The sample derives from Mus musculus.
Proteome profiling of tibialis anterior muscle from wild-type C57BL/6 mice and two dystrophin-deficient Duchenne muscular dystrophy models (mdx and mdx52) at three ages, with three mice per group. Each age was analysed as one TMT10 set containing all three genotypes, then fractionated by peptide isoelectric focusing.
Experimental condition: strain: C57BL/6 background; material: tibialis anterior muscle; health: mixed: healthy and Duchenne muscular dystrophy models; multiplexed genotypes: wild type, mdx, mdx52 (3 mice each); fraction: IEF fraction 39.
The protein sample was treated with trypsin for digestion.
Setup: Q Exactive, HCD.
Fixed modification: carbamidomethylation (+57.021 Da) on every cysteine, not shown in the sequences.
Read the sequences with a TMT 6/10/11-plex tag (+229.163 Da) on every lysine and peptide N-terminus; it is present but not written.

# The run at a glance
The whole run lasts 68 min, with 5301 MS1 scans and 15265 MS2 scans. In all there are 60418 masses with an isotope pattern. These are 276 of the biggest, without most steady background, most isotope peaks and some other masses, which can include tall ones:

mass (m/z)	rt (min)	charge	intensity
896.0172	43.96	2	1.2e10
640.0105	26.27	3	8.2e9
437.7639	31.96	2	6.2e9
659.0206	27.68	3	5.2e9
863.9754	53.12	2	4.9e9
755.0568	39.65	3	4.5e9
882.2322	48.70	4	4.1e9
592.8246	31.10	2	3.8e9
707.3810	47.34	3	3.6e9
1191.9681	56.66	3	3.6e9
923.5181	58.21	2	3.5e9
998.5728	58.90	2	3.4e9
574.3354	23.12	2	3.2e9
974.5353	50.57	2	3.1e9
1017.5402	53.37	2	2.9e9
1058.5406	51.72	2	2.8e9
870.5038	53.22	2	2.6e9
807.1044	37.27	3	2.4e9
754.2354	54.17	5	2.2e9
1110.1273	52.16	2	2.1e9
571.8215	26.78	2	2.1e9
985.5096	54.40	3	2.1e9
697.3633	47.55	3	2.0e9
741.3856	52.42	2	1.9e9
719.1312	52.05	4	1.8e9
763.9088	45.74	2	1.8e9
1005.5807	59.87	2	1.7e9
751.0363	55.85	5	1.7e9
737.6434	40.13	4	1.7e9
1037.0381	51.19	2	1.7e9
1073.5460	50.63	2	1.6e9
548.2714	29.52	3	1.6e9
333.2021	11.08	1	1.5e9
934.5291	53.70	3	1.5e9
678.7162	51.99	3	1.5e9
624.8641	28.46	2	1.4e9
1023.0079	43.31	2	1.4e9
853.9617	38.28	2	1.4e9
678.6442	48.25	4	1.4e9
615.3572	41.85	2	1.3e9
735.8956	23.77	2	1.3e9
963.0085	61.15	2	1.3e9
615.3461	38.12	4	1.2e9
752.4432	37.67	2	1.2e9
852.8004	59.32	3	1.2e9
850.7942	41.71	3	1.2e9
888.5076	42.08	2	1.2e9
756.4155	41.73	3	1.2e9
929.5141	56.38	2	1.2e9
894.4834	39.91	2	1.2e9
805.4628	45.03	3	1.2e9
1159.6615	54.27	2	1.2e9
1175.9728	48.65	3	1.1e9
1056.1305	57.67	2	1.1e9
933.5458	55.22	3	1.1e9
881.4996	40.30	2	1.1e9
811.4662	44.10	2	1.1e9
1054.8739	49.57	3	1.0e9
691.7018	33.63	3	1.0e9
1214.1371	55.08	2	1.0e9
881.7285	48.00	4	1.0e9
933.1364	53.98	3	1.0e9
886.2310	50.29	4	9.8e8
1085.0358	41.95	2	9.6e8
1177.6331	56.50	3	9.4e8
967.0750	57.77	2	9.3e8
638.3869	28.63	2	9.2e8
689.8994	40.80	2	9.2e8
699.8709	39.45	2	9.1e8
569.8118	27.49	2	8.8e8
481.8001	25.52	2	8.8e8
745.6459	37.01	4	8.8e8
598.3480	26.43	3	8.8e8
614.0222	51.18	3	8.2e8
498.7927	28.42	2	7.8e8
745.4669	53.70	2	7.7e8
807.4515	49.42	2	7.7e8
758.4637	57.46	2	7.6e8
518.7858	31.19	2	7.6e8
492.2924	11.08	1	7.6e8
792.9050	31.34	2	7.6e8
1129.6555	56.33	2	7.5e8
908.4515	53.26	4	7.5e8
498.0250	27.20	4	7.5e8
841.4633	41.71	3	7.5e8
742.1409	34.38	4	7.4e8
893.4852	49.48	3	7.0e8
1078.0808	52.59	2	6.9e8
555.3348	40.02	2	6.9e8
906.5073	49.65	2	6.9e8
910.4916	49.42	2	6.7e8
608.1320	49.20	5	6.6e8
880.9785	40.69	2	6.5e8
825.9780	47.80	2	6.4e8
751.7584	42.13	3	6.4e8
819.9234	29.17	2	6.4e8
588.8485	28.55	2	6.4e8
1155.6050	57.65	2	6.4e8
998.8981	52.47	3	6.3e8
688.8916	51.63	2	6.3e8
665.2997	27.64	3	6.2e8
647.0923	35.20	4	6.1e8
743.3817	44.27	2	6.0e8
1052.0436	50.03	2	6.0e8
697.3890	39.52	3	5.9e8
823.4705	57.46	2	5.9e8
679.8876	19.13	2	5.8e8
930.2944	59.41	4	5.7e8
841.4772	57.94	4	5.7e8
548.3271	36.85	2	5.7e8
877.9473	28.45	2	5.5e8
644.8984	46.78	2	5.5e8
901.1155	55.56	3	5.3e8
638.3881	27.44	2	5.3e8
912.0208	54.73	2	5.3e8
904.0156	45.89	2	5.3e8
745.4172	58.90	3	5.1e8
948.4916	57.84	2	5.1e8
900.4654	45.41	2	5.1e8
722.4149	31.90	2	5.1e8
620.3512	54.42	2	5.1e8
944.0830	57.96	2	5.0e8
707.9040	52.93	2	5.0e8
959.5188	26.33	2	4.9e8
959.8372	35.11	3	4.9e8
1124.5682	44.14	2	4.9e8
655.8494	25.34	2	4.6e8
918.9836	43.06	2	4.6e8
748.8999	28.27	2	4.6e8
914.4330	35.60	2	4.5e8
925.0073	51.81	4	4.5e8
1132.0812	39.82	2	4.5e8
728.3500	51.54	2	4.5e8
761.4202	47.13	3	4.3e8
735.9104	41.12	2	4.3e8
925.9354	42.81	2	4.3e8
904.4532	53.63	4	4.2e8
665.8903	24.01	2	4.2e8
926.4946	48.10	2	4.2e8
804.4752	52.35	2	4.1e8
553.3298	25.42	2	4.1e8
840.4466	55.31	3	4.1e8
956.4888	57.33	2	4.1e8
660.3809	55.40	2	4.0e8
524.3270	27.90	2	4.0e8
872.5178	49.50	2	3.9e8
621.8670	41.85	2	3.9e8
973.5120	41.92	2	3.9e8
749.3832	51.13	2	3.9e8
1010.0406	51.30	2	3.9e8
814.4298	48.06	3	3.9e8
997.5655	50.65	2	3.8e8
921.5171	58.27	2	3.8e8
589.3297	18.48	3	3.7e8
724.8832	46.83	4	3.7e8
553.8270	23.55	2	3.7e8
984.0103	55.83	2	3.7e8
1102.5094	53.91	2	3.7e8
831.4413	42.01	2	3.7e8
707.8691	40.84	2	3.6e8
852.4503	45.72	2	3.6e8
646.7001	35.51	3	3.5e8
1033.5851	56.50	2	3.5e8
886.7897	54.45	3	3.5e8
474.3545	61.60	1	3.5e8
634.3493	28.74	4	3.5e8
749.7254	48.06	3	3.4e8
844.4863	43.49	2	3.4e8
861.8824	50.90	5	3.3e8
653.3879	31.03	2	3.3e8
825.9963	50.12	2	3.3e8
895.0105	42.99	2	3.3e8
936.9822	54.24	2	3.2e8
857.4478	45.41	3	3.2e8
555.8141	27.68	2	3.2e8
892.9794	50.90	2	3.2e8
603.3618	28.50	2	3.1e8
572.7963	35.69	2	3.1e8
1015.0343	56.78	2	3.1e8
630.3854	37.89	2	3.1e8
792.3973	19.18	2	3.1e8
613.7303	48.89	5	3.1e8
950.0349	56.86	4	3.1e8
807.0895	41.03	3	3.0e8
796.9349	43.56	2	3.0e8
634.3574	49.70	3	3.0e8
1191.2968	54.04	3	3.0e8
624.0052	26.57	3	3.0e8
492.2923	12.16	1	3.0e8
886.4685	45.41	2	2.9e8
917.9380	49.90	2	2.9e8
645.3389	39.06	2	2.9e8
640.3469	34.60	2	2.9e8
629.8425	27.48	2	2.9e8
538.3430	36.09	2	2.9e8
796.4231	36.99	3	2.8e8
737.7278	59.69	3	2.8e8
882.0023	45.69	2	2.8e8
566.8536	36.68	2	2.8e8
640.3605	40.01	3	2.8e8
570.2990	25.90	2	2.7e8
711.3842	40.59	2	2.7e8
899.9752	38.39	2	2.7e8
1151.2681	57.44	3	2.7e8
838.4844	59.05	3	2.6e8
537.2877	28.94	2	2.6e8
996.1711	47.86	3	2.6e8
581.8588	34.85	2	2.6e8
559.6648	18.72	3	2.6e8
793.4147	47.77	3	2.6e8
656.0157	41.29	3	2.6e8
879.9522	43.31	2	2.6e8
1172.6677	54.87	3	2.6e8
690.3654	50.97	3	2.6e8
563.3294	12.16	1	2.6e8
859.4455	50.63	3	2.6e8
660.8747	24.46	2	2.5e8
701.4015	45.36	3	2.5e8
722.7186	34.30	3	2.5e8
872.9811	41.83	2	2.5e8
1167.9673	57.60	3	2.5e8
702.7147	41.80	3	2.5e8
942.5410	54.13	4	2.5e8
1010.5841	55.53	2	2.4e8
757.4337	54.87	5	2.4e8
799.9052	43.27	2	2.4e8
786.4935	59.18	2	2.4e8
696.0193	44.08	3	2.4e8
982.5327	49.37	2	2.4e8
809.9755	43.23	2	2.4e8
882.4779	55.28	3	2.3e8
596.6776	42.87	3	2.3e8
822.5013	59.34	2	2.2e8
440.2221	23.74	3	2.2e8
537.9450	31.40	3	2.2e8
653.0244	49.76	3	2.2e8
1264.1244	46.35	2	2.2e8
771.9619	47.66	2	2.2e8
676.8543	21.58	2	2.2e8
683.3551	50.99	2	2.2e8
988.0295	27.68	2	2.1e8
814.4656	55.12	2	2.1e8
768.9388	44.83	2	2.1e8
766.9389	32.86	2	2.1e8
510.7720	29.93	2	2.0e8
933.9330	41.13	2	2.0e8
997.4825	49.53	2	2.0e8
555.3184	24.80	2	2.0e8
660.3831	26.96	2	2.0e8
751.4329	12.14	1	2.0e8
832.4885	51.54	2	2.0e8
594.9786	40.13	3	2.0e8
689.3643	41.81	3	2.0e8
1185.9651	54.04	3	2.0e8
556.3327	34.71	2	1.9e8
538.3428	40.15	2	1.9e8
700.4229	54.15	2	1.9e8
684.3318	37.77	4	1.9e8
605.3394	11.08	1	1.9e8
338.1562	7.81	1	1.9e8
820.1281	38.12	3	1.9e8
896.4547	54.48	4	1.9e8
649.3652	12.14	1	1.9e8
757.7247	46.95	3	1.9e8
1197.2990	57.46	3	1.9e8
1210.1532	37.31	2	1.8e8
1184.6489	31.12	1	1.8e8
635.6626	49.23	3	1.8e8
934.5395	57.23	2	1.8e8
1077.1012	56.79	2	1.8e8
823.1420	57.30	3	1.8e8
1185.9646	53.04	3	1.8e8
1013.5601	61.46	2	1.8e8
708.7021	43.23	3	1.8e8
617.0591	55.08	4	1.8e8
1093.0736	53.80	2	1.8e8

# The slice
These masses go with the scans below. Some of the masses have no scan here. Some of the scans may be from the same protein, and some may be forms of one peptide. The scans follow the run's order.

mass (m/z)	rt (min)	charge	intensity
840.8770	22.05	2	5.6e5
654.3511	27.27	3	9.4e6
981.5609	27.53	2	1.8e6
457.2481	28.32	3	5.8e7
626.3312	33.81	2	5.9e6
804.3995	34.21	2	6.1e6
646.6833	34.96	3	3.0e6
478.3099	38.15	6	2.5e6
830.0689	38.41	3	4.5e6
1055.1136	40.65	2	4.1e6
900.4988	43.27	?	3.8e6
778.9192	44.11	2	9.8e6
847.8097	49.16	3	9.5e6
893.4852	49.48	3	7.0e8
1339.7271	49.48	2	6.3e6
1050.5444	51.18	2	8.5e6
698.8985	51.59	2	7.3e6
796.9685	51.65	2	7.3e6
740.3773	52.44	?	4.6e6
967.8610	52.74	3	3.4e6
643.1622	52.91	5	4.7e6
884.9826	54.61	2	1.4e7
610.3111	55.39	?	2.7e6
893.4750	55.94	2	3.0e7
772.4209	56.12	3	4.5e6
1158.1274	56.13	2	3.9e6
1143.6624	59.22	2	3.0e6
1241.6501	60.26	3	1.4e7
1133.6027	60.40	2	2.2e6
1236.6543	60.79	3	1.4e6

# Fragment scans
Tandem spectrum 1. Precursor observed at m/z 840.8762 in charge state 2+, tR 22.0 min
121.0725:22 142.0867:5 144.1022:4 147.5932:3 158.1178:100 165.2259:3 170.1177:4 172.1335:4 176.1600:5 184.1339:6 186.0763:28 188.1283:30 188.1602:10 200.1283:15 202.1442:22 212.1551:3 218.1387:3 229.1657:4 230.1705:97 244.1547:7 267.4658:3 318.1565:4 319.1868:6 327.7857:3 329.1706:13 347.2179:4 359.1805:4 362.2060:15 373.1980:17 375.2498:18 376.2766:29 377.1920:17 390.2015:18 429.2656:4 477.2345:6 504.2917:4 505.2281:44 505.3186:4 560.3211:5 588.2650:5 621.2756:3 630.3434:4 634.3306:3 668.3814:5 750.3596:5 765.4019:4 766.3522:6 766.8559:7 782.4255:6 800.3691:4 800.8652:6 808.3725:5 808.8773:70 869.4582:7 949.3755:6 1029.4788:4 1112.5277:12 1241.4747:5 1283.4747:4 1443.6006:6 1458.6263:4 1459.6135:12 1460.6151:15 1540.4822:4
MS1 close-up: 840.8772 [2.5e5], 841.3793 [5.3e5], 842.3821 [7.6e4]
Leading candidate: CDM[Oxidation]CSNYEK
Confidence in the match: confident
Peak annotations:
* 376.2766 = y1
* 505.3186 = y2
* 668.3814 = y3
* 782.4255 = y4
* 869.4582 = y5
* 1029.4788 = y6
* 390.2015 = b1
* 505.2281 = b2
* 765.4019 = y4-17
* 1112.5277 = y7-64
* 588.2650 = b3-64
* 949.3755 = b6-64
* 1241.4747 = b8-64
* 362.2060 = a1
* 477.2345 = a2
* 808.8773 = precursor-64(2+)
* 230.1705 = intact tag

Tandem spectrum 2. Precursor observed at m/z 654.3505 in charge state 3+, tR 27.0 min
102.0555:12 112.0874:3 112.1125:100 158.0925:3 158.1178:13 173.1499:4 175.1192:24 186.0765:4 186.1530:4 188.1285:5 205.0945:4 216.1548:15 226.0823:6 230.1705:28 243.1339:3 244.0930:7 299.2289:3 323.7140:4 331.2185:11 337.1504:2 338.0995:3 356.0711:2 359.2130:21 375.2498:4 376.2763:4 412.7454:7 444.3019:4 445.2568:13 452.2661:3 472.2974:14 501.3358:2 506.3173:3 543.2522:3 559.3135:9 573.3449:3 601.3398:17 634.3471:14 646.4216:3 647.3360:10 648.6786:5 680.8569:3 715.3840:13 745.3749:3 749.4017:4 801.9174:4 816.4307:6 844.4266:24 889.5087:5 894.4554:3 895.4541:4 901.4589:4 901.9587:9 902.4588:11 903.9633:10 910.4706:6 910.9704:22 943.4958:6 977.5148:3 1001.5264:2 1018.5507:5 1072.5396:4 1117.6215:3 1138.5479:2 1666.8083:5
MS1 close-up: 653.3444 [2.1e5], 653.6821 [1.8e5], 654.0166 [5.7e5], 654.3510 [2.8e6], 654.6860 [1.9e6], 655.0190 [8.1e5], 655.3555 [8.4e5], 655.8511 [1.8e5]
Leading candidate: ELENEVENDQKR
Confidence in the match: likely
Peak annotations:
* 175.1192 = y1
* 889.5087 = y5
* 445.2568 = y5(2+)
* 1018.5507 = y6
* 1117.6215 = y7
* 559.3135 = y7(2+)
* 680.8569 = y9(2+)
* 745.3749 = y10(2+)
* 801.9174 = y11(2+)
* 359.2130 = b1
* 472.2974 = b2
* 601.3398 = b3
* 715.3840 = b4
* 844.4266 = b5
* 943.4958 = b6
* 1072.5396 = b7
* 158.0925 = y1-17
* 1001.5264 = y6-17
* 331.2185 = a1
* 444.3019 = a2
* 573.3449 = a3
* 816.4307 = a5
* 648.6786 = precursor-17(3+)
* 102.0555 = imm. E
* 112.0874 = imm. R-17
* 230.1705 = intact tag

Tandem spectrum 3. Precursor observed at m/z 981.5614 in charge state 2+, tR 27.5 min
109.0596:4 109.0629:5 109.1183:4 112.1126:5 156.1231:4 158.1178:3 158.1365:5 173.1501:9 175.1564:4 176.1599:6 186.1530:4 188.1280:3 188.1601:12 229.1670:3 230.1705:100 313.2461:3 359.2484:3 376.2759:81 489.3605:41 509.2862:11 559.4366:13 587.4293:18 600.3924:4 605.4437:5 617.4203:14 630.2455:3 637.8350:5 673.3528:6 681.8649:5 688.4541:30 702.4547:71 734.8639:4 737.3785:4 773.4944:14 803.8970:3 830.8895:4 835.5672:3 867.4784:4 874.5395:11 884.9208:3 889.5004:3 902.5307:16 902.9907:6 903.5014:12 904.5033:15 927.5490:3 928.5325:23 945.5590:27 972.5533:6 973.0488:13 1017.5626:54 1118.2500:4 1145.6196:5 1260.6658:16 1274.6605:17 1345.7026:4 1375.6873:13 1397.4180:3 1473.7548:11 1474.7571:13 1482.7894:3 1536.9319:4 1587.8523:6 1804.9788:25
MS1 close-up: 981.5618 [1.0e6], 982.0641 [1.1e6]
Leading candidate: KDAEDQEAQLK
Confidence in the match: confident
Peak annotations:
* 376.2759 = y1
* 489.3605 = y2
* 617.4203 = y3
* 688.4541 = y4
* 945.5590 = y6
* 1260.6658 = y9
* 1375.6873 = y10
* 587.4293 = b1
* 702.4547 = b2
* 773.4944 = b3
* 902.5307 = b4
* 1017.5626 = b5
* 509.2862 = b5(2+)
* 1145.6196 = b6
* 1274.6605 = b7
* 637.8350 = b7(2+)
* 1345.7026 = b8
* 673.3528 = b8(2+)
* 1473.7548 = b9
* 737.3785 = b9(2+)
* 359.2484 = y1-17
* 600.3924 = y3-17
* 927.5490 = y6-18
* 928.5325 = y6-17
* 559.4366 = a1
* 874.5395 = a4
* 972.5533 = precursor-18(2+)
* 973.0488 = precursor-17(2+)
* 230.1705 = intact tag
* 1474.7571 = b9 13C

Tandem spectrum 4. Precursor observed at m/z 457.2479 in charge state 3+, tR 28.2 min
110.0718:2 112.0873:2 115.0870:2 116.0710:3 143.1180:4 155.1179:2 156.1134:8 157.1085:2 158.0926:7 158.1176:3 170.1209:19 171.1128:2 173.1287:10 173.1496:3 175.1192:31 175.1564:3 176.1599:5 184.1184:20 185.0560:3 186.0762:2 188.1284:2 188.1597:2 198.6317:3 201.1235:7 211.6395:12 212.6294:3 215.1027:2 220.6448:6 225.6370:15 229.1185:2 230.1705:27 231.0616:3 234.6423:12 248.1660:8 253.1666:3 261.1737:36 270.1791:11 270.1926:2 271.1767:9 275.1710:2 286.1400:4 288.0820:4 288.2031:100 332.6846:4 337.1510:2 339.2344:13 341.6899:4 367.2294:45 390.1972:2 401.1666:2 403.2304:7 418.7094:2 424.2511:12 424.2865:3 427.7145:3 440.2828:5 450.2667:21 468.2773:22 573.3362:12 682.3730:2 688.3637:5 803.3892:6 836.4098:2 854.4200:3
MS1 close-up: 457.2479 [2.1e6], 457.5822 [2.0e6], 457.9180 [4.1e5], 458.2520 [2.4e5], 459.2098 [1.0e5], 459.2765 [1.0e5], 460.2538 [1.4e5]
Leading candidate: HTVDDGLDIR
Confidence in the match: confident
Peak annotations:
* 175.1192 = y1
* 288.2031 = y2
* 403.2304 = y3
* 573.3362 = y5
* 688.3637 = y6
* 803.3892 = y7
* 367.2294 = b1
* 184.1184 = b1(2+)
* 468.2773 = b2
* 234.6423 = b2(2+)
* 682.3730 = b4
* 341.6899 = b4(2+)
* 854.4200 = b6
* 427.7145 = b6(2+)
* 157.1085 = y1-18
* 158.0926 = y1-17
* 270.1926 = y2-18
* 271.1767 = y2-17
* 450.2667 = b2-18
* 225.6370 = b2-18(2+)
* 275.1710 = b3-18(2+)
* 332.6846 = b4-18(2+)
* 390.1972 = b5-18(2+)
* 836.4098 = b6-18
* 418.7094 = b6-18(2+)
* 339.2344 = a1
* 440.2828 = a2
* 143.1180 = internal GL-28
* 171.1128 = internal GL
* 173.1287 = internal TV-28
* 201.1235 = internal TV
* 215.1027 = internal VD
* 229.1185 = internal LD
* 231.0616 = internal DD
* 286.1400 = internal DGL
* 288.0820 = internal DDG
* 401.1666 = internal DDGL
* 110.0718 = imm. H
* 112.0873 = imm. R-17
* 230.1705 = intact tag

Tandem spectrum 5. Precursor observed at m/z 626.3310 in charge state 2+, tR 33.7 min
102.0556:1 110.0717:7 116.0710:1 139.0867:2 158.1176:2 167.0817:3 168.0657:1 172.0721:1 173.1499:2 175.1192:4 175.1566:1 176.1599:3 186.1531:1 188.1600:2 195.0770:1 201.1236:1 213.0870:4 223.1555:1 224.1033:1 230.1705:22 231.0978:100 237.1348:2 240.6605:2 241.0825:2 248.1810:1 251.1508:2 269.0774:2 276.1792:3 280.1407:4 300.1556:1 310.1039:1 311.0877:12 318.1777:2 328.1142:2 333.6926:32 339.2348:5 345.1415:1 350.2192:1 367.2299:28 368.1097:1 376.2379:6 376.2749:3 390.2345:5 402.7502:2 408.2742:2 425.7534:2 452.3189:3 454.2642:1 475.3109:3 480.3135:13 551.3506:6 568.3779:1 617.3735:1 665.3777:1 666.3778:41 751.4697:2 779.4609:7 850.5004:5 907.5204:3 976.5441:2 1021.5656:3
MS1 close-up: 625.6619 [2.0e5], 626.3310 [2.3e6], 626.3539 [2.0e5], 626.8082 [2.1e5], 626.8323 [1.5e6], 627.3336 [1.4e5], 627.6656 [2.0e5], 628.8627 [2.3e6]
Leading candidate: HIADLAGNPD
Confidence in the match: confident
Peak annotations:
* 231.0978 = y2
* 345.1415 = y3
* 367.2299 = b1
* 480.3135 = b2
* 551.3506 = b3
* 666.3778 = b4
* 779.4609 = b5
* 390.2345 = b5(2+)
* 850.5004 = b6
* 425.7534 = b6(2+)
* 907.5204 = b7
* 454.2642 = b7(2+)
* 1021.5656 = b8
* 213.0870 = y2-18
* 328.1142 = y3-17
* 339.2348 = a1
* 452.3189 = a2
* 751.4697 = a5
* 172.0721 = internal GN
* 300.1556 = internal IAD
* 110.0717 = imm. H
* 230.1705 = intact tag

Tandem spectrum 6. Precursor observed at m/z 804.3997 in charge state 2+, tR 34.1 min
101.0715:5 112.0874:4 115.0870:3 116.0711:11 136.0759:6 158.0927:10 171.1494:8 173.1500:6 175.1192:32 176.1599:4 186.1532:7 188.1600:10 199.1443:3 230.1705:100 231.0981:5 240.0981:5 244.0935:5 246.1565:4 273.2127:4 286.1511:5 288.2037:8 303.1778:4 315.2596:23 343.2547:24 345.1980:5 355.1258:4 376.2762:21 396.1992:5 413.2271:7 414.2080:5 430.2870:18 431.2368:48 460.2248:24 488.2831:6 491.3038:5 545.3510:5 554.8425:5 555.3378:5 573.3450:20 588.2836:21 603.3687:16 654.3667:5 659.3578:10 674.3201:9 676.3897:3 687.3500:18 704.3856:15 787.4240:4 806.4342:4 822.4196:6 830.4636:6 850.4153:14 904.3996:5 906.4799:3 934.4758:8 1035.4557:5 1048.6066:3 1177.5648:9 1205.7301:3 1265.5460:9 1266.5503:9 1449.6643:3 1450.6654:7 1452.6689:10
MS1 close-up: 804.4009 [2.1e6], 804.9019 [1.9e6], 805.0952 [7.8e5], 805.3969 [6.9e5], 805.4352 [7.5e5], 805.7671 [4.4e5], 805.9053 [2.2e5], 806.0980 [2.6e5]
Leading candidate: LSE[Methyl]MTEQDQQR
Confidence in the match: probable
Peak annotations:
* 175.1192 = y1
* 303.1778 = y2
* 431.2368 = y3
* 674.3201 = y5
* 1035.4557 = y8
* 1265.5460 = y10
* 343.2547 = b1
* 430.2870 = b2
* 573.3450 = b3
* 704.3856 = b4
* 934.4758 = b6
* 1177.5648 = b8
* 158.0927 = y1-17
* 286.1511 = y2-17
* 413.2271 = y3-18
* 414.2080 = y3-17
* 555.3378 = b3-18
* 787.4240 = b5-18
* 315.2596 = a1
* 545.3510 = a3
* 676.3897 = a4
* 906.4799 = a6
* 101.0715 = imm. Q
* 112.0874 = imm. R-17
* 230.1705 = intact tag
* 1266.5503 = y10 13C

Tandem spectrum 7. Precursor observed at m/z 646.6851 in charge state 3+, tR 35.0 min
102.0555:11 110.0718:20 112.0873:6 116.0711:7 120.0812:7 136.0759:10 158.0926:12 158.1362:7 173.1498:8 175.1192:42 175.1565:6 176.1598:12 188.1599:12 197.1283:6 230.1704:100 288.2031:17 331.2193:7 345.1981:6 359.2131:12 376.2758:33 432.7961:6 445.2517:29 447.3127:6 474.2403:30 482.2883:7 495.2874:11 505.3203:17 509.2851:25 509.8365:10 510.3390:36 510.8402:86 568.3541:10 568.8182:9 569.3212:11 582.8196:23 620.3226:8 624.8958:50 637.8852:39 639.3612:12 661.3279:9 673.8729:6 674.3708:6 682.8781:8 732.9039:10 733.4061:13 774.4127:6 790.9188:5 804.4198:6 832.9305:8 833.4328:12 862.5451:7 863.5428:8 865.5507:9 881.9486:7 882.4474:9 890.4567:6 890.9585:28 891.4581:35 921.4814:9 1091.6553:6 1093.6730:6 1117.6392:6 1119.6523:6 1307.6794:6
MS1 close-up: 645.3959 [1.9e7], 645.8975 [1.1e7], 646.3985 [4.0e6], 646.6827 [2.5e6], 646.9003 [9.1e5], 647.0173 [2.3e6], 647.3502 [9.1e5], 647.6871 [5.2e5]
Leading candidate: EDKGEFLSEGGGVR
Confidence in the match: confident
Peak annotations:
* 175.1192 = y1
* 445.2517 = y5
* 661.3279 = y7
* 774.4127 = y8
* 921.4814 = y9
* 732.9039 = y12(2+)
* 359.2131 = b1
* 474.2403 = b2
* 509.2851 = b5(2+)
* 582.8196 = b6(2+)
* 639.3612 = b7(2+)
* 682.8781 = b8(2+)
* 804.4198 = b11(2+)
* 832.9305 = b12(2+)
* 158.0926 = y1-17
* 673.8729 = b8-18(2+)
* 674.3708 = b8-17(2+)
* 331.2193 = a1
* 102.0555 = imm. E
* 112.0873 = imm. R-17
* 120.0812 = imm. F
* 230.1704 = intact tag
* 733.4061 = y12(2+) 13C
* 833.4328 = b12(2+) 13C

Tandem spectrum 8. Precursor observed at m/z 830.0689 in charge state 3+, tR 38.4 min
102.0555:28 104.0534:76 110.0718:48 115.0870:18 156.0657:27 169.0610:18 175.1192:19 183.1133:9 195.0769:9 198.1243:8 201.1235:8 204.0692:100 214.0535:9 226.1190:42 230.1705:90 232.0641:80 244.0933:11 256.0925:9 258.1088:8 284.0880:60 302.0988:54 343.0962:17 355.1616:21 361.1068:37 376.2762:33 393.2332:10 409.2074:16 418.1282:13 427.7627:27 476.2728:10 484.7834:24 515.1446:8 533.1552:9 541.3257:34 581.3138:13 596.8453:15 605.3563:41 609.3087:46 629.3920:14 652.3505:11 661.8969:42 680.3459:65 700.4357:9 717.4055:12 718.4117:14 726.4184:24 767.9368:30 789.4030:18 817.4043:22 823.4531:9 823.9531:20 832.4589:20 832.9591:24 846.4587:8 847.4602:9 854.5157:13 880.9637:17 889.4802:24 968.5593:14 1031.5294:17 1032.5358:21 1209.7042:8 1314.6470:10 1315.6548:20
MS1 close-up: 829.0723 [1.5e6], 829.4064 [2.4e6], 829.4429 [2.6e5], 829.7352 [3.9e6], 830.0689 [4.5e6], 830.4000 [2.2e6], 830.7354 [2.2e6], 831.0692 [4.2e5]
Leading candidate: YSEAHPQ[Deamidated]EPADGQEVLQAMR at M+2
Confidence in the match: likely
Other contenders: YSEAHPQEPADGQEVLQAMR at M+3 (unlikely)
A deamidated peptide is hard to tell from a heavier isotope of the unmodified one.
Peak annotations under the best match:
* 175.1192 = y1
* 717.4055 = y6
* 846.4587 = y7
* 1031.5294 = y9
* 1314.6470 = y12
* 393.2332 = b1
* 609.3087 = b3
* 680.3459 = b4
* 817.4043 = b5
* 409.2074 = b5(2+)
* 581.3138 = a3
* 652.3505 = a4
* 244.0933 = internal ADG
* 102.0555 = imm. E
* 104.0534 = imm. M
* 110.0718 = imm. H
* 230.1705 = intact tag
* 718.4117 = y6 13C
* 847.4602 = y7 13C
* 1032.5358 = y9 13C
* 1315.6548 = y12 13C

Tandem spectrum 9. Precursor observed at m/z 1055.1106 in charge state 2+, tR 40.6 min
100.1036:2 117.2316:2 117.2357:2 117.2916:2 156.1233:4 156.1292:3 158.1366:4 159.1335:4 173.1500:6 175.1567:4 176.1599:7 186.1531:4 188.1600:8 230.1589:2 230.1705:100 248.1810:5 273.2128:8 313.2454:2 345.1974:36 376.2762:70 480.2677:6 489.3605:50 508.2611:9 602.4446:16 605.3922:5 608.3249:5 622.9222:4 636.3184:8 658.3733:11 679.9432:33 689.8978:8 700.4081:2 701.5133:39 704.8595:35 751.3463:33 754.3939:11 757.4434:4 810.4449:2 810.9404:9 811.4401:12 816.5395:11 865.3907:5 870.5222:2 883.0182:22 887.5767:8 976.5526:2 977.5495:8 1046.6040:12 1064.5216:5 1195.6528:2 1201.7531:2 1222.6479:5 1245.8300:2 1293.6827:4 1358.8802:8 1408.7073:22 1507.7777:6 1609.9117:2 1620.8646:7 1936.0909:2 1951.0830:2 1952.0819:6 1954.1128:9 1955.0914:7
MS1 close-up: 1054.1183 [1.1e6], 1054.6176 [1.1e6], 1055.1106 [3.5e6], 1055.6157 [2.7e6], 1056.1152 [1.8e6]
Leading candidate: DYQDNKADVILK
Confidence in the match: confident
Peak annotations:
* 376.2762 = y1
* 489.3605 = y2
* 602.4446 = y3
* 701.5133 = y4
* 816.5395 = y5
* 887.5767 = y6
* 622.9222 = y7(2+)
* 1358.8802 = y8
* 679.9432 = y8(2+)
* 883.0182 = y11(2+)
* 345.1974 = b1
* 508.2611 = b2
* 636.3184 = b3
* 751.3463 = b4
* 865.3907 = b5
* 1222.6479 = b6
* 1293.6827 = b7
* 1408.7073 = b8
* 704.8595 = b8(2+)
* 1507.7777 = b9
* 754.3939 = b9(2+)
* 1620.8646 = b10
* 810.9404 = b10(2+)
* 480.2677 = a2
* 608.3249 = a3
* 1046.6040 = precursor-17(2+)
* 658.3733 = internal DNKA
* 230.1705 = intact tag
* 811.4401 = b10(2+) 13C

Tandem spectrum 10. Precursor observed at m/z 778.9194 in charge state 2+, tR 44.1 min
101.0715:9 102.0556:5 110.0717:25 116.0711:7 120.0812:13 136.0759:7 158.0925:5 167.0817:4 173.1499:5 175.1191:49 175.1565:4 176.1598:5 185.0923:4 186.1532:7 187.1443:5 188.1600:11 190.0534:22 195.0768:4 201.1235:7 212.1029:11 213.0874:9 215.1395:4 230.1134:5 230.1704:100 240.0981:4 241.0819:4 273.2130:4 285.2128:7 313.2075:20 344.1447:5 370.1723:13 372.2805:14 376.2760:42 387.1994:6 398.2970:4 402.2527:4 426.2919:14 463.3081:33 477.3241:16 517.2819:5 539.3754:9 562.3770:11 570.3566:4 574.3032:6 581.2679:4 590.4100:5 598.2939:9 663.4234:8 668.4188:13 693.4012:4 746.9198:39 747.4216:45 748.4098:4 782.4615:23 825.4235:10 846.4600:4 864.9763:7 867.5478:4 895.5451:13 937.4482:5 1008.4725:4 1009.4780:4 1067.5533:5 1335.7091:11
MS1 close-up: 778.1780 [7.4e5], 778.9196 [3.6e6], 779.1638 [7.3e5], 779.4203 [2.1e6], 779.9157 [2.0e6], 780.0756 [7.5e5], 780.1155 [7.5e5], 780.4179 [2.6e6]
Leading candidate: M[Oxidation]ILENIPNPDR
Confidence in the match: probable
Peak annotations:
* 175.1191 = y1
* 387.1994 = y3
* 598.2939 = y5
* 825.4235 = y7
* 1067.5533 = y9
* 846.4600 = b5
* 158.0925 = y1-17
* 370.1723 = y3-17
* 581.2679 = y5-17
* 426.2919 = b2-64
* 539.3754 = b3-64
* 668.4188 = b4-64
* 782.4615 = b5-64
* 895.5451 = b6-64
* 746.9198 = precursor-64(2+)
* 102.0556 = imm. E
* 230.1704 = intact tag
* 747.4216 = precursor-64(2+) 13C

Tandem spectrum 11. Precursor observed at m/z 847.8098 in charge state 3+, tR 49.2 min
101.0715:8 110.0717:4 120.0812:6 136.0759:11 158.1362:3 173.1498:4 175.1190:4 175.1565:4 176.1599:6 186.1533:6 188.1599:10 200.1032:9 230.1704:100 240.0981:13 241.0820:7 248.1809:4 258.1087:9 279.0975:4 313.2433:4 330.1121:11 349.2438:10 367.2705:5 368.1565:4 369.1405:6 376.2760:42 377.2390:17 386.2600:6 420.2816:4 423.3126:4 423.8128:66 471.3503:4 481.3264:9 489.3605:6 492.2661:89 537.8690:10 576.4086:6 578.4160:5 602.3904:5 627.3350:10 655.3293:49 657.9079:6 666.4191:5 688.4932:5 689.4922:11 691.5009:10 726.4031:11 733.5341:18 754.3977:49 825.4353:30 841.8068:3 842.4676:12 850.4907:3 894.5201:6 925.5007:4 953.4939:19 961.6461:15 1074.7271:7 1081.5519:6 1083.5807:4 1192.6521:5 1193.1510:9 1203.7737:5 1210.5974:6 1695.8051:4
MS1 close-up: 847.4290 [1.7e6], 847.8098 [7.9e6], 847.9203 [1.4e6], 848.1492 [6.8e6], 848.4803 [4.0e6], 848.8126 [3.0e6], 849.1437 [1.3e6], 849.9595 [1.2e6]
Leading candidate: FDYVAQQEQELDIKK
Confidence in the match: confident
Peak annotations:
* 376.2760 = y1
* 733.5341 = y2
* 367.2705 = y2(2+)
* 423.8128 = y3(2+)
* 961.6461 = y4
* 481.3264 = y4(2+)
* 1074.7271 = y5
* 537.8690 = y5(2+)
* 1203.7737 = y6
* 602.3904 = y6(2+)
* 666.4191 = y7(2+)
* 894.5201 = y11(2+)
* 377.2390 = b1
* 492.2661 = b2
* 655.3293 = b3
* 754.3977 = b4
* 825.4353 = b5
* 953.4939 = b6
* 1081.5519 = b7
* 1210.5974 = b8
* 1695.8051 = b12
* 1083.5807 = b14(2+)
* 657.9079 = y7-17(2+)
* 850.4907 = y10-17(2+)
* 349.2438 = a1
* 627.3350 = a3
* 726.4031 = a4
* 925.5007 = a6
* 841.8068 = precursor-18(3+)
* 200.1032 = internal AQ
* 240.0981 = internal QE-18
* 258.1087 = internal QE
* 279.0975 = internal DY
* 471.3503 = internal IK
* 101.0715 = imm. Q
* 120.0812 = imm. F
* 136.0759 = imm. Y
* 230.1704 = intact tag

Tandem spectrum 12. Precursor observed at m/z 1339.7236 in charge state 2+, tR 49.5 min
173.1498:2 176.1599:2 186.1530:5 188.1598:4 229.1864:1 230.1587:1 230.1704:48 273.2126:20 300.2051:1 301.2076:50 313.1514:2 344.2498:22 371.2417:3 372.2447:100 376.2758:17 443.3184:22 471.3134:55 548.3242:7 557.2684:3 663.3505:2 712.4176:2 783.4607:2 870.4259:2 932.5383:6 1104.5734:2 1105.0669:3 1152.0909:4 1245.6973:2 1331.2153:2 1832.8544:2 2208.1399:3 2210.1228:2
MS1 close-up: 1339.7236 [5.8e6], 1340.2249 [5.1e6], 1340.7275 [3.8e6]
Leading candidate: AAVPSGASTGIYEALELRDGDK
Confidence in the match: probable
Peak annotations:
* 376.2758 = y1
* 548.3242 = y3
* 663.3505 = y4
* 932.5383 = y6
* 1245.6973 = y9
* 2208.1399 = y19
* 1104.5734 = y19(2+)
* 301.2076 = b1
* 372.2447 = b2
* 471.3134 = b3
* 712.4176 = b6
* 783.4607 = b7
* 1152.0909 = b21(2+)
* 273.2126 = a1
* 344.2498 = a2
* 443.3184 = a3
* 1331.2153 = precursor-17(2+)
* 313.1514 = internal PSGA
* 230.1704 = intact tag
* 1105.0669 = y19(2+) 13C

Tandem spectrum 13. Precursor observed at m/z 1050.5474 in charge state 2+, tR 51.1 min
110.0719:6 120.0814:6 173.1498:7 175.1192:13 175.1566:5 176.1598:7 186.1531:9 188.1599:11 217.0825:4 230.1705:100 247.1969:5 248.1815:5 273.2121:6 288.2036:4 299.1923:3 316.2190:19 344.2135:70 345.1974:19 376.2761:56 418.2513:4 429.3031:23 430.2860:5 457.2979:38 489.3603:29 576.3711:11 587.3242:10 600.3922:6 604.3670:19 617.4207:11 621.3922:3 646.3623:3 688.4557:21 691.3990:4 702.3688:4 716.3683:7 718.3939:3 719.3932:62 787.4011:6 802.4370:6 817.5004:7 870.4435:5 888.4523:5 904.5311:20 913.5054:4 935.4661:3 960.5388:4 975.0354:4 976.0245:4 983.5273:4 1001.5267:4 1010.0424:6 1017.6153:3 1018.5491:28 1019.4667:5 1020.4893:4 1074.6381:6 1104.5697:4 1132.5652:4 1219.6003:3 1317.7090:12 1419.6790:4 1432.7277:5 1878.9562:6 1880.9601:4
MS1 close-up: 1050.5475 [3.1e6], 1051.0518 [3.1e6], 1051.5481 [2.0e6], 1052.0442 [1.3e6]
Leading candidate: NLFDM[Oxidation]CGISEAQLK
Confidence in the match: confident
Peak annotations:
* 376.2761 = y1
* 489.3603 = y2
* 617.4207 = y3
* 688.4557 = y4
* 817.5004 = y5
* 904.5311 = y6
* 1017.6153 = y7
* 1074.6381 = y8
* 344.2135 = b1
* 457.2979 = b2
* 604.3670 = b3
* 719.3932 = b4
* 600.3922 = y3-17
* 1317.7090 = y10-64
* 1432.7277 = y11-64
* 702.3688 = b4-17
* 1132.5652 = b8-64
* 1219.6003 = b9-64
* 1419.6790 = b11-64
* 316.2190 = a1
* 429.3031 = a2
* 576.3711 = a3
* 691.3990 = a4
* 1018.5491 = precursor-64(2+)
* 217.0825 = internal SE
* 120.0814 = imm. F
* 230.1705 = intact tag

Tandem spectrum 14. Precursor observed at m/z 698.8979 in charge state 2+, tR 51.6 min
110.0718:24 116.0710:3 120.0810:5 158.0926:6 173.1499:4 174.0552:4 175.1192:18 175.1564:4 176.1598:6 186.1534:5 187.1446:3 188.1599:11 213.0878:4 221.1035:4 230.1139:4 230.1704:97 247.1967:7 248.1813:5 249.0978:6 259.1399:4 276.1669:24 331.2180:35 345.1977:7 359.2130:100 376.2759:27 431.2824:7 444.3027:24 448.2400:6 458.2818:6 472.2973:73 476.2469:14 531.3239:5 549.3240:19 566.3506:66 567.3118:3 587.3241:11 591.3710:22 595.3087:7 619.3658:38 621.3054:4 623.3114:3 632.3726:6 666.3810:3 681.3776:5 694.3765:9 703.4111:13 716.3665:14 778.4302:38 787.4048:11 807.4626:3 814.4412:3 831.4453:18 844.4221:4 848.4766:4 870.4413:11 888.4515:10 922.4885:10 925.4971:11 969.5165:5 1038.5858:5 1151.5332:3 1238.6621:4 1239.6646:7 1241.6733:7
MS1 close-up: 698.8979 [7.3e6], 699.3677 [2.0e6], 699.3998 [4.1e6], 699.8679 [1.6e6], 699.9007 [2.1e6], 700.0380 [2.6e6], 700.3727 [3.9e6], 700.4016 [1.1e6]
Leading candidate: ELFPDW[Trp->Kynurenin]K
Confidence in the match: probable
Peak annotations:
* 376.2759 = y1
* 566.3506 = y2
* 681.3776 = y3
* 778.4302 = y4
* 925.4971 = y5
* 1038.5858 = y6
* 359.2130 = b1
* 472.2973 = b2
* 619.3658 = b3
* 831.4453 = b5
* 549.3240 = y2-17
* 331.2180 = a1
* 444.3027 = a2
* 591.3710 = a3
* 213.0878 = internal PD
* 120.0810 = imm. F
* 230.1704 = intact tag

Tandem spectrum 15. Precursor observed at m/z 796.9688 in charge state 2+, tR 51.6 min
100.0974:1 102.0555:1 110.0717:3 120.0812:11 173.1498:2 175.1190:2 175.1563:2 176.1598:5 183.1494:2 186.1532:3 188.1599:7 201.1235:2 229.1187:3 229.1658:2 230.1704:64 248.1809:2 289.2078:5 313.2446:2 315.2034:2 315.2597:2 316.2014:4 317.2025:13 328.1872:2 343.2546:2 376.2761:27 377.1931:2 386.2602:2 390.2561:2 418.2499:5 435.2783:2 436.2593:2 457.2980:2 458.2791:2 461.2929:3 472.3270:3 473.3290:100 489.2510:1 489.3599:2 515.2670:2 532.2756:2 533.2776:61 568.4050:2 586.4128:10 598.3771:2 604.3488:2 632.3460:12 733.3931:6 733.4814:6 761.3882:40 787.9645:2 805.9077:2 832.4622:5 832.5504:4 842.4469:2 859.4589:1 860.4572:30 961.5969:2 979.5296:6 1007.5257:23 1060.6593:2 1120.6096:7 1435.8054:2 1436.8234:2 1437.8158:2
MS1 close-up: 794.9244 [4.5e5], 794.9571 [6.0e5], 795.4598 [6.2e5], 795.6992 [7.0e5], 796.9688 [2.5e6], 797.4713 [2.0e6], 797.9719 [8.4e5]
Leading candidate: STDVEVFLPK
Confidence in the match: confident
Peak annotations:
* 376.2761 = y1
* 473.3290 = y2
* 586.4128 = y3
* 733.4814 = y4
* 832.5504 = y5
* 961.5969 = y6
* 1060.6593 = y7
* 317.2025 = b1
* 418.2499 = b2
* 533.2776 = b3
* 632.3460 = b4
* 761.3882 = b5
* 860.4572 = b6
* 1007.5257 = b7
* 1120.6096 = b8
* 568.4050 = y3-18
* 515.2670 = b3-18
* 842.4469 = b6-18
* 289.2078 = a1
* 390.2561 = a2
* 604.3488 = a4
* 733.3931 = a5
* 832.4622 = a6
* 979.5296 = a7
* 787.9645 = precursor-18(2+)
* 201.1235 = internal VE-28
* 229.1187 = internal VE
* 328.1872 = internal VEV
* 102.0555 = imm. E
* 120.0812 = imm. F
* 230.1704 = intact tag

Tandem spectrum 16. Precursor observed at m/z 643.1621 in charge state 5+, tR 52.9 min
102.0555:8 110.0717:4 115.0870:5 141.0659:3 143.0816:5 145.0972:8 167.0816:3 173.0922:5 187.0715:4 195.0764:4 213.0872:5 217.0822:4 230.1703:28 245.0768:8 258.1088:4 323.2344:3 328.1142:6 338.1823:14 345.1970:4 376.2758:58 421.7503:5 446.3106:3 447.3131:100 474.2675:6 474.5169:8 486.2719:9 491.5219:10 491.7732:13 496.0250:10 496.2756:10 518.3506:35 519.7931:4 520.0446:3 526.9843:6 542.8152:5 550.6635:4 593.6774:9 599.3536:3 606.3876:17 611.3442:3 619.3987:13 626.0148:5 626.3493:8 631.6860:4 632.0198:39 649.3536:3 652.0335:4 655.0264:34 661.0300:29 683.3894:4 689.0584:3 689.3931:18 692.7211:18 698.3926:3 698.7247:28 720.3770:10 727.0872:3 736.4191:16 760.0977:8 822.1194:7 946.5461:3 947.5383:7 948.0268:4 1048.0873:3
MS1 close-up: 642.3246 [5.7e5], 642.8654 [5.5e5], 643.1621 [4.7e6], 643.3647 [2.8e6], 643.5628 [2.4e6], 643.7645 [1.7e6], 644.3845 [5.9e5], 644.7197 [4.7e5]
Leading candidate: DRVLEELHKAEDSLLAADETAAK
Confidence in the match: confident
Peak annotations:
* 376.2758 = y1
* 447.3131 = y2
* 518.3506 = y3
* 619.3987 = y4
* 345.1970 = b1
* 421.7503 = b5(2+)
* 486.2719 = b6(2+)
* 542.8152 = b7(2+)
* 611.3442 = b8(2+)
* 526.9843 = b9(3+)
* 550.6635 = b10(3+)
* 593.6774 = b11(3+)
* 632.0198 = b12(3+)
* 661.0300 = b13(3+)
* 698.7247 = b14(3+)
* 736.4191 = b15(3+)
* 760.0977 = b16(3+)
* 822.1194 = b18(3+)
* 115.0870 = internal AA-28
* 143.0816 = internal AA
* 145.0972 = internal TA-28
* 173.0922 = internal TA
* 187.0715 = internal AD
* 217.0822 = internal ED-28
* 245.0768 = internal ED
* 258.1088 = internal AAD
* 102.0555 = imm. E
* 110.0717 = imm. H
* 230.1703 = intact tag

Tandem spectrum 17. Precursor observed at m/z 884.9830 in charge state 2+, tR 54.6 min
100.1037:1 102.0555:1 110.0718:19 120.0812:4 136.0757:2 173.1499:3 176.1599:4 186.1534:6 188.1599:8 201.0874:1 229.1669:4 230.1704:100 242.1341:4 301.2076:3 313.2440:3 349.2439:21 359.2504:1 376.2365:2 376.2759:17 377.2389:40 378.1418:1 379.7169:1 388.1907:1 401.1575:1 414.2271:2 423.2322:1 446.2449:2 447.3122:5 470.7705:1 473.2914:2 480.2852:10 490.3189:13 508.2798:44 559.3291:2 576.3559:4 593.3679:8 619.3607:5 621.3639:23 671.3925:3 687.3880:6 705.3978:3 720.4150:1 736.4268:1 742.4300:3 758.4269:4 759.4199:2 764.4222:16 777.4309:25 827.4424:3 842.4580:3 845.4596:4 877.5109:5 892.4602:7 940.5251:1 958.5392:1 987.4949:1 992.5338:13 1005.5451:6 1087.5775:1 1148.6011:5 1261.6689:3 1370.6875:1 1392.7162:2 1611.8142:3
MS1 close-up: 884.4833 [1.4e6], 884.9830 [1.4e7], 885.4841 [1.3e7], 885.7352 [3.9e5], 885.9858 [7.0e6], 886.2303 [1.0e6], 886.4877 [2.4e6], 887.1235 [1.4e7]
Leading candidate: FMIE[Methyl]LDGTENK
Confidence in the match: probable
Peak annotations:
* 376.2759 = y1
* 490.3189 = y2
* 619.3607 = y3
* 720.4150 = y4
* 777.4309 = y5
* 892.4602 = y6
* 1005.5451 = y7
* 1148.6011 = y8
* 1392.7162 = y10
* 377.2389 = b1
* 508.2798 = b2
* 621.3639 = b3
* 764.4222 = b4
* 877.5109 = b5
* 992.5338 = b6
* 359.2504 = y1-17
* 473.2914 = y2-17
* 759.4199 = y5-18
* 349.2439 = a1
* 480.2852 = a2
* 593.3679 = a3
* 736.4268 = a4
* 388.1907 = internal MIE[Methyl]
* 102.0555 = imm. E
* 120.0812 = imm. F
* 230.1704 = intact tag

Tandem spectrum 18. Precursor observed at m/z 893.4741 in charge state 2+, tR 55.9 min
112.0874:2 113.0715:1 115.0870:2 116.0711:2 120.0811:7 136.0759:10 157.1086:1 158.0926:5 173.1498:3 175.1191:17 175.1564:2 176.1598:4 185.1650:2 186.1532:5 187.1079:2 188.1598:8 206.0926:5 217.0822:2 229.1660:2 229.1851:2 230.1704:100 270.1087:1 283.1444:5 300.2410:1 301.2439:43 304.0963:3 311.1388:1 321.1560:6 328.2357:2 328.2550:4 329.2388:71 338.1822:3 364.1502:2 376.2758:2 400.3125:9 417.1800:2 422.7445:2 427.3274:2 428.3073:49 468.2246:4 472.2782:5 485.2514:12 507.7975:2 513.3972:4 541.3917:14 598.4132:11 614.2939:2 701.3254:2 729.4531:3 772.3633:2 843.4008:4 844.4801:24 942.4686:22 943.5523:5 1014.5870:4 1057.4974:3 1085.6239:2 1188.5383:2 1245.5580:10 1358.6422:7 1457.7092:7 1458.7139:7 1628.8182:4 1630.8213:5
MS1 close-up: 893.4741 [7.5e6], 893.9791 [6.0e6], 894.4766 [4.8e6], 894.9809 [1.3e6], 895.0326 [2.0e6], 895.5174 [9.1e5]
Leading candidate: VVIGMDVAASEFYR
Confidence in the match: confident
Peak annotations:
* 175.1191 = y1
* 338.1822 = y2
* 485.2514 = y3
* 614.2939 = y4
* 701.3254 = y5
* 772.3633 = y6
* 843.4008 = y7
* 942.4686 = y8
* 1057.4974 = y9
* 1188.5383 = y10
* 1245.5580 = y11
* 1358.6422 = y12
* 1457.7092 = y13
* 329.2388 = b1
* 428.3073 = b2
* 541.3917 = b3
* 598.4132 = b4
* 729.4531 = b5
* 844.4801 = b6
* 943.5523 = b7
* 1014.5870 = b8
* 1085.6239 = b9
* 157.1086 = y1-18
* 158.0926 = y1-17
* 321.1560 = y2-17
* 468.2246 = y3-17
* 301.2439 = a1
* 400.3125 = a2
* 513.3972 = a3
* 217.0822 = internal SE
* 283.1444 = internal FY-28
* 304.0963 = internal GMD
* 311.1388 = internal FY
* 364.1502 = internal SEF
* 417.1800 = internal IGMD
* 112.0874 = imm. R-17
* 120.0811 = imm. F
* 136.0759 = imm. Y
* 230.1704 = intact tag
* 1458.7139 = y13 13C

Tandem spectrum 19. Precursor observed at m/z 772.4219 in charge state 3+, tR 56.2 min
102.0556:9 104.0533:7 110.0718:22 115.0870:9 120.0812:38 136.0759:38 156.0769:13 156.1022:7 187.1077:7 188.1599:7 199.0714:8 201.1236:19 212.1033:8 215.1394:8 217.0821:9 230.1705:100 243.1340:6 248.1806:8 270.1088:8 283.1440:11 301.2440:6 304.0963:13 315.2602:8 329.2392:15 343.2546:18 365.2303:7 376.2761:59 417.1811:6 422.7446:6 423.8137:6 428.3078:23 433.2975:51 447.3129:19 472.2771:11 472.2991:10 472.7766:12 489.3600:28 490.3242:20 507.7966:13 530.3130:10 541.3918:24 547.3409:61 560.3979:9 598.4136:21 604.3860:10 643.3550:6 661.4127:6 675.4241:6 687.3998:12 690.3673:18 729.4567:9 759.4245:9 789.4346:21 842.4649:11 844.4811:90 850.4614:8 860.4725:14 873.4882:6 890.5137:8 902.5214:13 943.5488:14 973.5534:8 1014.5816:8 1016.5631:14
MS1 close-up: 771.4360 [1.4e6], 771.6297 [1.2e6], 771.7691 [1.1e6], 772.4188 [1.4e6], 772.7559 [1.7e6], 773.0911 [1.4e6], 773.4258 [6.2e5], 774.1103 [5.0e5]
Compared with scan 18, this peptide measures about 529.31 Da heavier. The peaks in common include that scan's b1, b2, b3, b4, b5, b6, b7 and b8.
Leading candidate: VVIGMDVAASEFYRN[Deamidated]GK
Confidence in the match: probable
Peak annotations:
* 376.2761 = y1
* 433.2975 = y2
* 329.2392 = b1
* 428.3078 = b2
* 541.3918 = b3
* 598.4136 = b4
* 729.4567 = b5
* 844.4811 = b6
* 943.5488 = b7
* 1014.5816 = b8
* 530.3130 = y3-18
* 687.3998 = y4-17
* 850.4614 = y5-17
* 301.2440 = a1
* 304.0963 = internal GMD
* 417.1811 = internal IGMD
* 102.0556 = imm. E
* 104.0533 = imm. M
* 120.0812 = imm. F
* 136.0759 = imm. Y
* 230.1705 = intact tag

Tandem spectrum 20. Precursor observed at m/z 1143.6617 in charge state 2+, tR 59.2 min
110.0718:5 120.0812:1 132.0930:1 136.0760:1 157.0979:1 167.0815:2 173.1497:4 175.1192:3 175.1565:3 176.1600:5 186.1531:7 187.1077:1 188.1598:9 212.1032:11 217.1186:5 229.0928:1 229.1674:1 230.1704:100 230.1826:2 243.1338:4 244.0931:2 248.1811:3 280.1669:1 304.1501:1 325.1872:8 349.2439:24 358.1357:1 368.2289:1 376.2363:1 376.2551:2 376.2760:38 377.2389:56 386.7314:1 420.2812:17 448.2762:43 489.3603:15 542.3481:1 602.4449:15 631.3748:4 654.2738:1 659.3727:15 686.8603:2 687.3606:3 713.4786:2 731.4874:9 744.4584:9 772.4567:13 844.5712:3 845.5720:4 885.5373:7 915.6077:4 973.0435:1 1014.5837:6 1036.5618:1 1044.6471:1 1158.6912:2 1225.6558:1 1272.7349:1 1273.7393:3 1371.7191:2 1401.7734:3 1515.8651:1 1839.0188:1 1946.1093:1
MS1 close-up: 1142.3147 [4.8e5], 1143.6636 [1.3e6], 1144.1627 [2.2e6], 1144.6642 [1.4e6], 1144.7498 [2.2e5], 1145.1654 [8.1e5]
Leading candidate: FAPNILENNEALELLK
Confidence in the match: confident
Peak annotations:
* 376.2760 = y1
* 489.3603 = y2
* 602.4449 = y3
* 731.4874 = y4
* 844.5712 = y5
* 915.6077 = y6
* 1044.6471 = y7
* 1158.6912 = y8
* 1272.7349 = y9
* 1401.7734 = y10
* 377.2389 = b1
* 448.2762 = b2
* 659.3727 = b4
* 772.4567 = b5
* 885.5373 = b6
* 1014.5837 = b7
* 1371.7191 = b10
* 713.4786 = y4-18
* 349.2439 = a1
* 420.2812 = a2
* 631.3748 = a4
* 744.4584 = a5
* 212.1032 = internal PN
* 229.0928 = internal NN
* 243.1338 = internal LE
* 244.0931 = internal EN
* 325.1872 = internal PNI
* 358.1357 = internal ENN
* 120.0812 = imm. F
* 230.1704 = intact tag

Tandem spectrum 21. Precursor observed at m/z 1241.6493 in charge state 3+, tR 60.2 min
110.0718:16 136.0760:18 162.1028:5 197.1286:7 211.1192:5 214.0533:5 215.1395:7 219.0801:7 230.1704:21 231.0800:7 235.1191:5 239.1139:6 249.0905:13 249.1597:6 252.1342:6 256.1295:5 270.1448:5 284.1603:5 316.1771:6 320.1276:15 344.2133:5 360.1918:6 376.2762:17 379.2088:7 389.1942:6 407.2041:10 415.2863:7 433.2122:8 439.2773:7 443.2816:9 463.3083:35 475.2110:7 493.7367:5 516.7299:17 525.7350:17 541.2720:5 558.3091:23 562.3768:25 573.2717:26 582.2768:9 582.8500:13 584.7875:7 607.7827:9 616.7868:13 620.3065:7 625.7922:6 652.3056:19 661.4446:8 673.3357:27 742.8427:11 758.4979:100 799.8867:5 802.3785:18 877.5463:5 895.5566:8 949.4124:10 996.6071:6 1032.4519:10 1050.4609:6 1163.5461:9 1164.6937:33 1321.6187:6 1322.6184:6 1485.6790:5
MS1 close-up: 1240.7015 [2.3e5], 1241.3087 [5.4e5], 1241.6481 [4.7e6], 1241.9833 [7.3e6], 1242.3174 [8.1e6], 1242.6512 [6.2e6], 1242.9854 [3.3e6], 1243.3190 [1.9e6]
Leading candidate: GGVDDEM[Oxidation]TLSAYITM[Oxidation]ALLESSLPATHPVVSK
Confidence in the match: confident
Peak annotations:
* 376.2762 = y1
* 463.3083 = y2
* 562.3768 = y3
* 661.4446 = y4
* 758.4979 = y5
* 895.5566 = y6
* 996.6071 = y7
* 1164.6937 = y9
* 582.8500 = y9(2+)
* 344.2133 = b2
* 443.2816 = b3
* 558.3091 = b4
* 673.3357 = b5
* 802.3785 = b6
* 949.4124 = b7
* 1050.4609 = b8
* 1163.5461 = b9
* 1321.6187 = b11
* 877.5463 = y6-18
* 439.2773 = y6-18(2+)
* 1032.4519 = b8-18
* 415.2863 = a3
* 197.1286 = internal PV
* 211.1192 = internal TH-28
* 215.1395 = internal TL
* 219.0801 = internal M[Oxidation]A
* 231.0800 = internal M[Oxidation]T-18
* 235.1191 = internal HP
* 239.1139 = internal TH
* 249.0905 = internal M[Oxidation]T
* 252.1342 = internal PAT-18
* 270.1448 = internal PAT
* 320.1276 = internal TM[Oxidation]A
* 407.2041 = internal PATH
* 433.2122 = internal ITM[Oxidation]A
* 110.0718 = imm. H
* 136.0760 = imm. Y
* 230.1704 = intact tag
* 1322.6184 = b11 13C

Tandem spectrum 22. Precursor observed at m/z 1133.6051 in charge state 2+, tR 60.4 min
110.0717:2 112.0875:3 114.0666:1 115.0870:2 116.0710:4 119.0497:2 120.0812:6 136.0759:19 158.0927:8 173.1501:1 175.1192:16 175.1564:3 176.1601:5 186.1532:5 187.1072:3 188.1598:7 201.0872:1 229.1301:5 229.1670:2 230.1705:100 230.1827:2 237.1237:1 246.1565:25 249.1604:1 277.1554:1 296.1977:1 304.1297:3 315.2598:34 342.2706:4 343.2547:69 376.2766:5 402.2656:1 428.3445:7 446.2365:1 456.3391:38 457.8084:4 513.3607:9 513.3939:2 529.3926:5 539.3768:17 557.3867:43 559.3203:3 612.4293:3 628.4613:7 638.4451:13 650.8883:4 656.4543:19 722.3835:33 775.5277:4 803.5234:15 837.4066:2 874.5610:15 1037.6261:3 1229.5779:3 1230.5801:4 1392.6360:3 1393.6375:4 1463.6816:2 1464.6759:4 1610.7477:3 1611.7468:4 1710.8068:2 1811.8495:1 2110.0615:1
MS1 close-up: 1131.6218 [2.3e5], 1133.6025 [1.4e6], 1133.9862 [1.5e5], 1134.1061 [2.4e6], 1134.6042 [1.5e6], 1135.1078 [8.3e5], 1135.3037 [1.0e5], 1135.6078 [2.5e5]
Leading candidate: LLTVFAYGTYADYLAEAR
Confidence in the match: confident
Peak annotations:
* 175.1192 = y1
* 246.1565 = y2
* 446.2365 = y4
* 559.3203 = y5
* 722.3835 = y6
* 837.4066 = y7
* 1229.5779 = y11
* 1392.6360 = y12
* 1463.6816 = y13
* 1610.7477 = y14
* 343.2547 = b1
* 456.3391 = b2
* 557.3867 = b3
* 656.4543 = b4
* 803.5234 = b5
* 874.5610 = b6
* 1037.6261 = b7
* 158.0927 = y1-17
* 229.1301 = y2-17
* 539.3768 = b3-18
* 638.4451 = b4-18
* 315.2598 = a1
* 428.3445 = a2
* 529.3926 = a3
* 628.4613 = a4
* 775.5277 = a5
* 201.0872 = internal AE
* 249.1604 = internal YL-28
* 277.1554 = internal YL
* 112.0875 = imm. R-17
* 120.0812 = imm. F
* 136.0759 = imm. Y
* 230.1705 = intact tag
* 1230.5801 = y11 13C
* 1393.6375 = y12 13C
* 1611.7468 = y14 13C

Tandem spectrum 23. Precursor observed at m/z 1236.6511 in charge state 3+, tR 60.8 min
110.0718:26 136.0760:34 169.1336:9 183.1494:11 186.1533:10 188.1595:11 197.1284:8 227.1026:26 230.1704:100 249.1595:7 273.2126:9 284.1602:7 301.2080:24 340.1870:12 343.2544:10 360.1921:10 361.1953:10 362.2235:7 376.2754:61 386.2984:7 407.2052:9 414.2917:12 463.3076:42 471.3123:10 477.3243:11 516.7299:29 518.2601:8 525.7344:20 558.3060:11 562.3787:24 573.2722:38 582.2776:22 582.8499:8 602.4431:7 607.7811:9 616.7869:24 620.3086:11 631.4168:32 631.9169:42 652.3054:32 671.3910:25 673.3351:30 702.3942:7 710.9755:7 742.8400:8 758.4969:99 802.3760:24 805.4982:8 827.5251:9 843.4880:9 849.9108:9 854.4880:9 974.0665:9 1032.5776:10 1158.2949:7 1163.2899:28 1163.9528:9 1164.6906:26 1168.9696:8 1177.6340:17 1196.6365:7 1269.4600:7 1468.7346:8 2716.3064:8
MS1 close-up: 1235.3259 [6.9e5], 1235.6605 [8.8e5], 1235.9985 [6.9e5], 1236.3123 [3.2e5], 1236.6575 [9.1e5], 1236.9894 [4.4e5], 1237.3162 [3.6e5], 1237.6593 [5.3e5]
Leading candidate: GGVDDEM[Oxidation]TLSAYITMALLESSLPATHPVVSK at M+1
Confidence in the match: probable
Peak annotations:
* 376.2754 = y1
* 463.3076 = y2
* 562.3787 = y3
* 758.4969 = y5
* 1164.6906 = y9
* 582.8499 = y9(2+)
* 558.3060 = b4
* 673.3351 = b5
* 802.3760 = b6
* 407.2052 = internal PATH
* 110.0718 = imm. H
* 136.0760 = imm. Y
* 230.1704 = intact tag

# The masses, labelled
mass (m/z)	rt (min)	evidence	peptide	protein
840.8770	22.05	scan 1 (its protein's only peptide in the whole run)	CDM[Oxidation]CSNYEK	Rabep1 (rests on one peptide)
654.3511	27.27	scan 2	ELENEVENDQKR (uncertain)	-
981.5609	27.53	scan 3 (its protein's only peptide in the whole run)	KDAEDQEAQLK	Nudc (rests on one peptide)
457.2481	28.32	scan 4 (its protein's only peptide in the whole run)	HTVDDGLDIR	Cand1 (rests on one peptide)
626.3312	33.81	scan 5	HIADLAGNPD	Eno3
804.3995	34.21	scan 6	LSE[Methyl]MTEQDQQR	Ckmt2
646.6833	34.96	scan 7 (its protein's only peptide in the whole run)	EDKGEFLSEGGGVR	Fga (rests on one peptide)
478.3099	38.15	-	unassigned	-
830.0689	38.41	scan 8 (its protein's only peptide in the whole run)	YSEAHPQ[Deamidated]EPADGQEVLQAMR at M+2 (uncertain)	Qsox1, if the peptide is right (rests on one peptide)
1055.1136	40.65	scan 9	DYQDNKADVILK	Eif1ax (or a close relative)
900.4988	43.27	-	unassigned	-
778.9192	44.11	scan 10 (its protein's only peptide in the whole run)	M[Oxidation]ILENIPNPDR	Naa35 (rests on one peptide)
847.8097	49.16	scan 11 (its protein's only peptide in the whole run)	FDYVAQQEQELDIKK	Nck1 (rests on one peptide)
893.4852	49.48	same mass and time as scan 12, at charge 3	AAVPSGASTGIYEALELRDGDK	Eno3 (or a close relative)
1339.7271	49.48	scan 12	AAVPSGASTGIYEALELRDGDK	Eno3 (or a close relative)
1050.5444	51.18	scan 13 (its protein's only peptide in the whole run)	NLFDM[Oxidation]CGISEAQLK	Wasl (rests on one peptide)
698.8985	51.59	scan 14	ELFPDW[Trp->Kynurenin]K	Etfdh
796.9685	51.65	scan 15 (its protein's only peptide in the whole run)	STDVEVFLPK	Serpinb9 (rests on one peptide)
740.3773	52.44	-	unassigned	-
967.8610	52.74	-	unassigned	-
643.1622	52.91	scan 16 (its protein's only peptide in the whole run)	DRVLEELHKAEDSLLAADETAAK	Tpm1 (rests on one peptide)
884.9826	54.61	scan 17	FMIE[Methyl]LDGTENK	Eno3
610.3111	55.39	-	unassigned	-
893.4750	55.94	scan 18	VVIGMDVAASEFYR	Eno3 (or a close relative)
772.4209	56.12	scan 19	VVIGMDVAASEFYRN[Deamidated]GK	Eno3
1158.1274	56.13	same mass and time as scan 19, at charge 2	VVIGMDVAASEFYRN[Deamidated]GK	Eno3
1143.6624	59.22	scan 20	FAPNILENNEALELLK	Eno3
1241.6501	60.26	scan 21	GGVDDEM[Oxidation]TLSAYITM[Oxidation]ALLESSLPATHPVVSK	Mug1
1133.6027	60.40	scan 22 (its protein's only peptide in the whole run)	LLTVFAYGTYADYLAEAR	Cops7a (rests on one peptide)
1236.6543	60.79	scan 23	GGVDDEM[Oxidation]TLSAYITMALLESSLPATHPVVSK at M+1	Mug1

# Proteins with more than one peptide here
- Scans 5, 12, 17, 18, 19 and 20: 6 peptides of Beta-enolase (Eno3, P21550). These scans cover residues 33-54, 93-103, 133-142, 213-228 and 240-256 of its 434 residues. 2 of the peptides could also come from a close relative.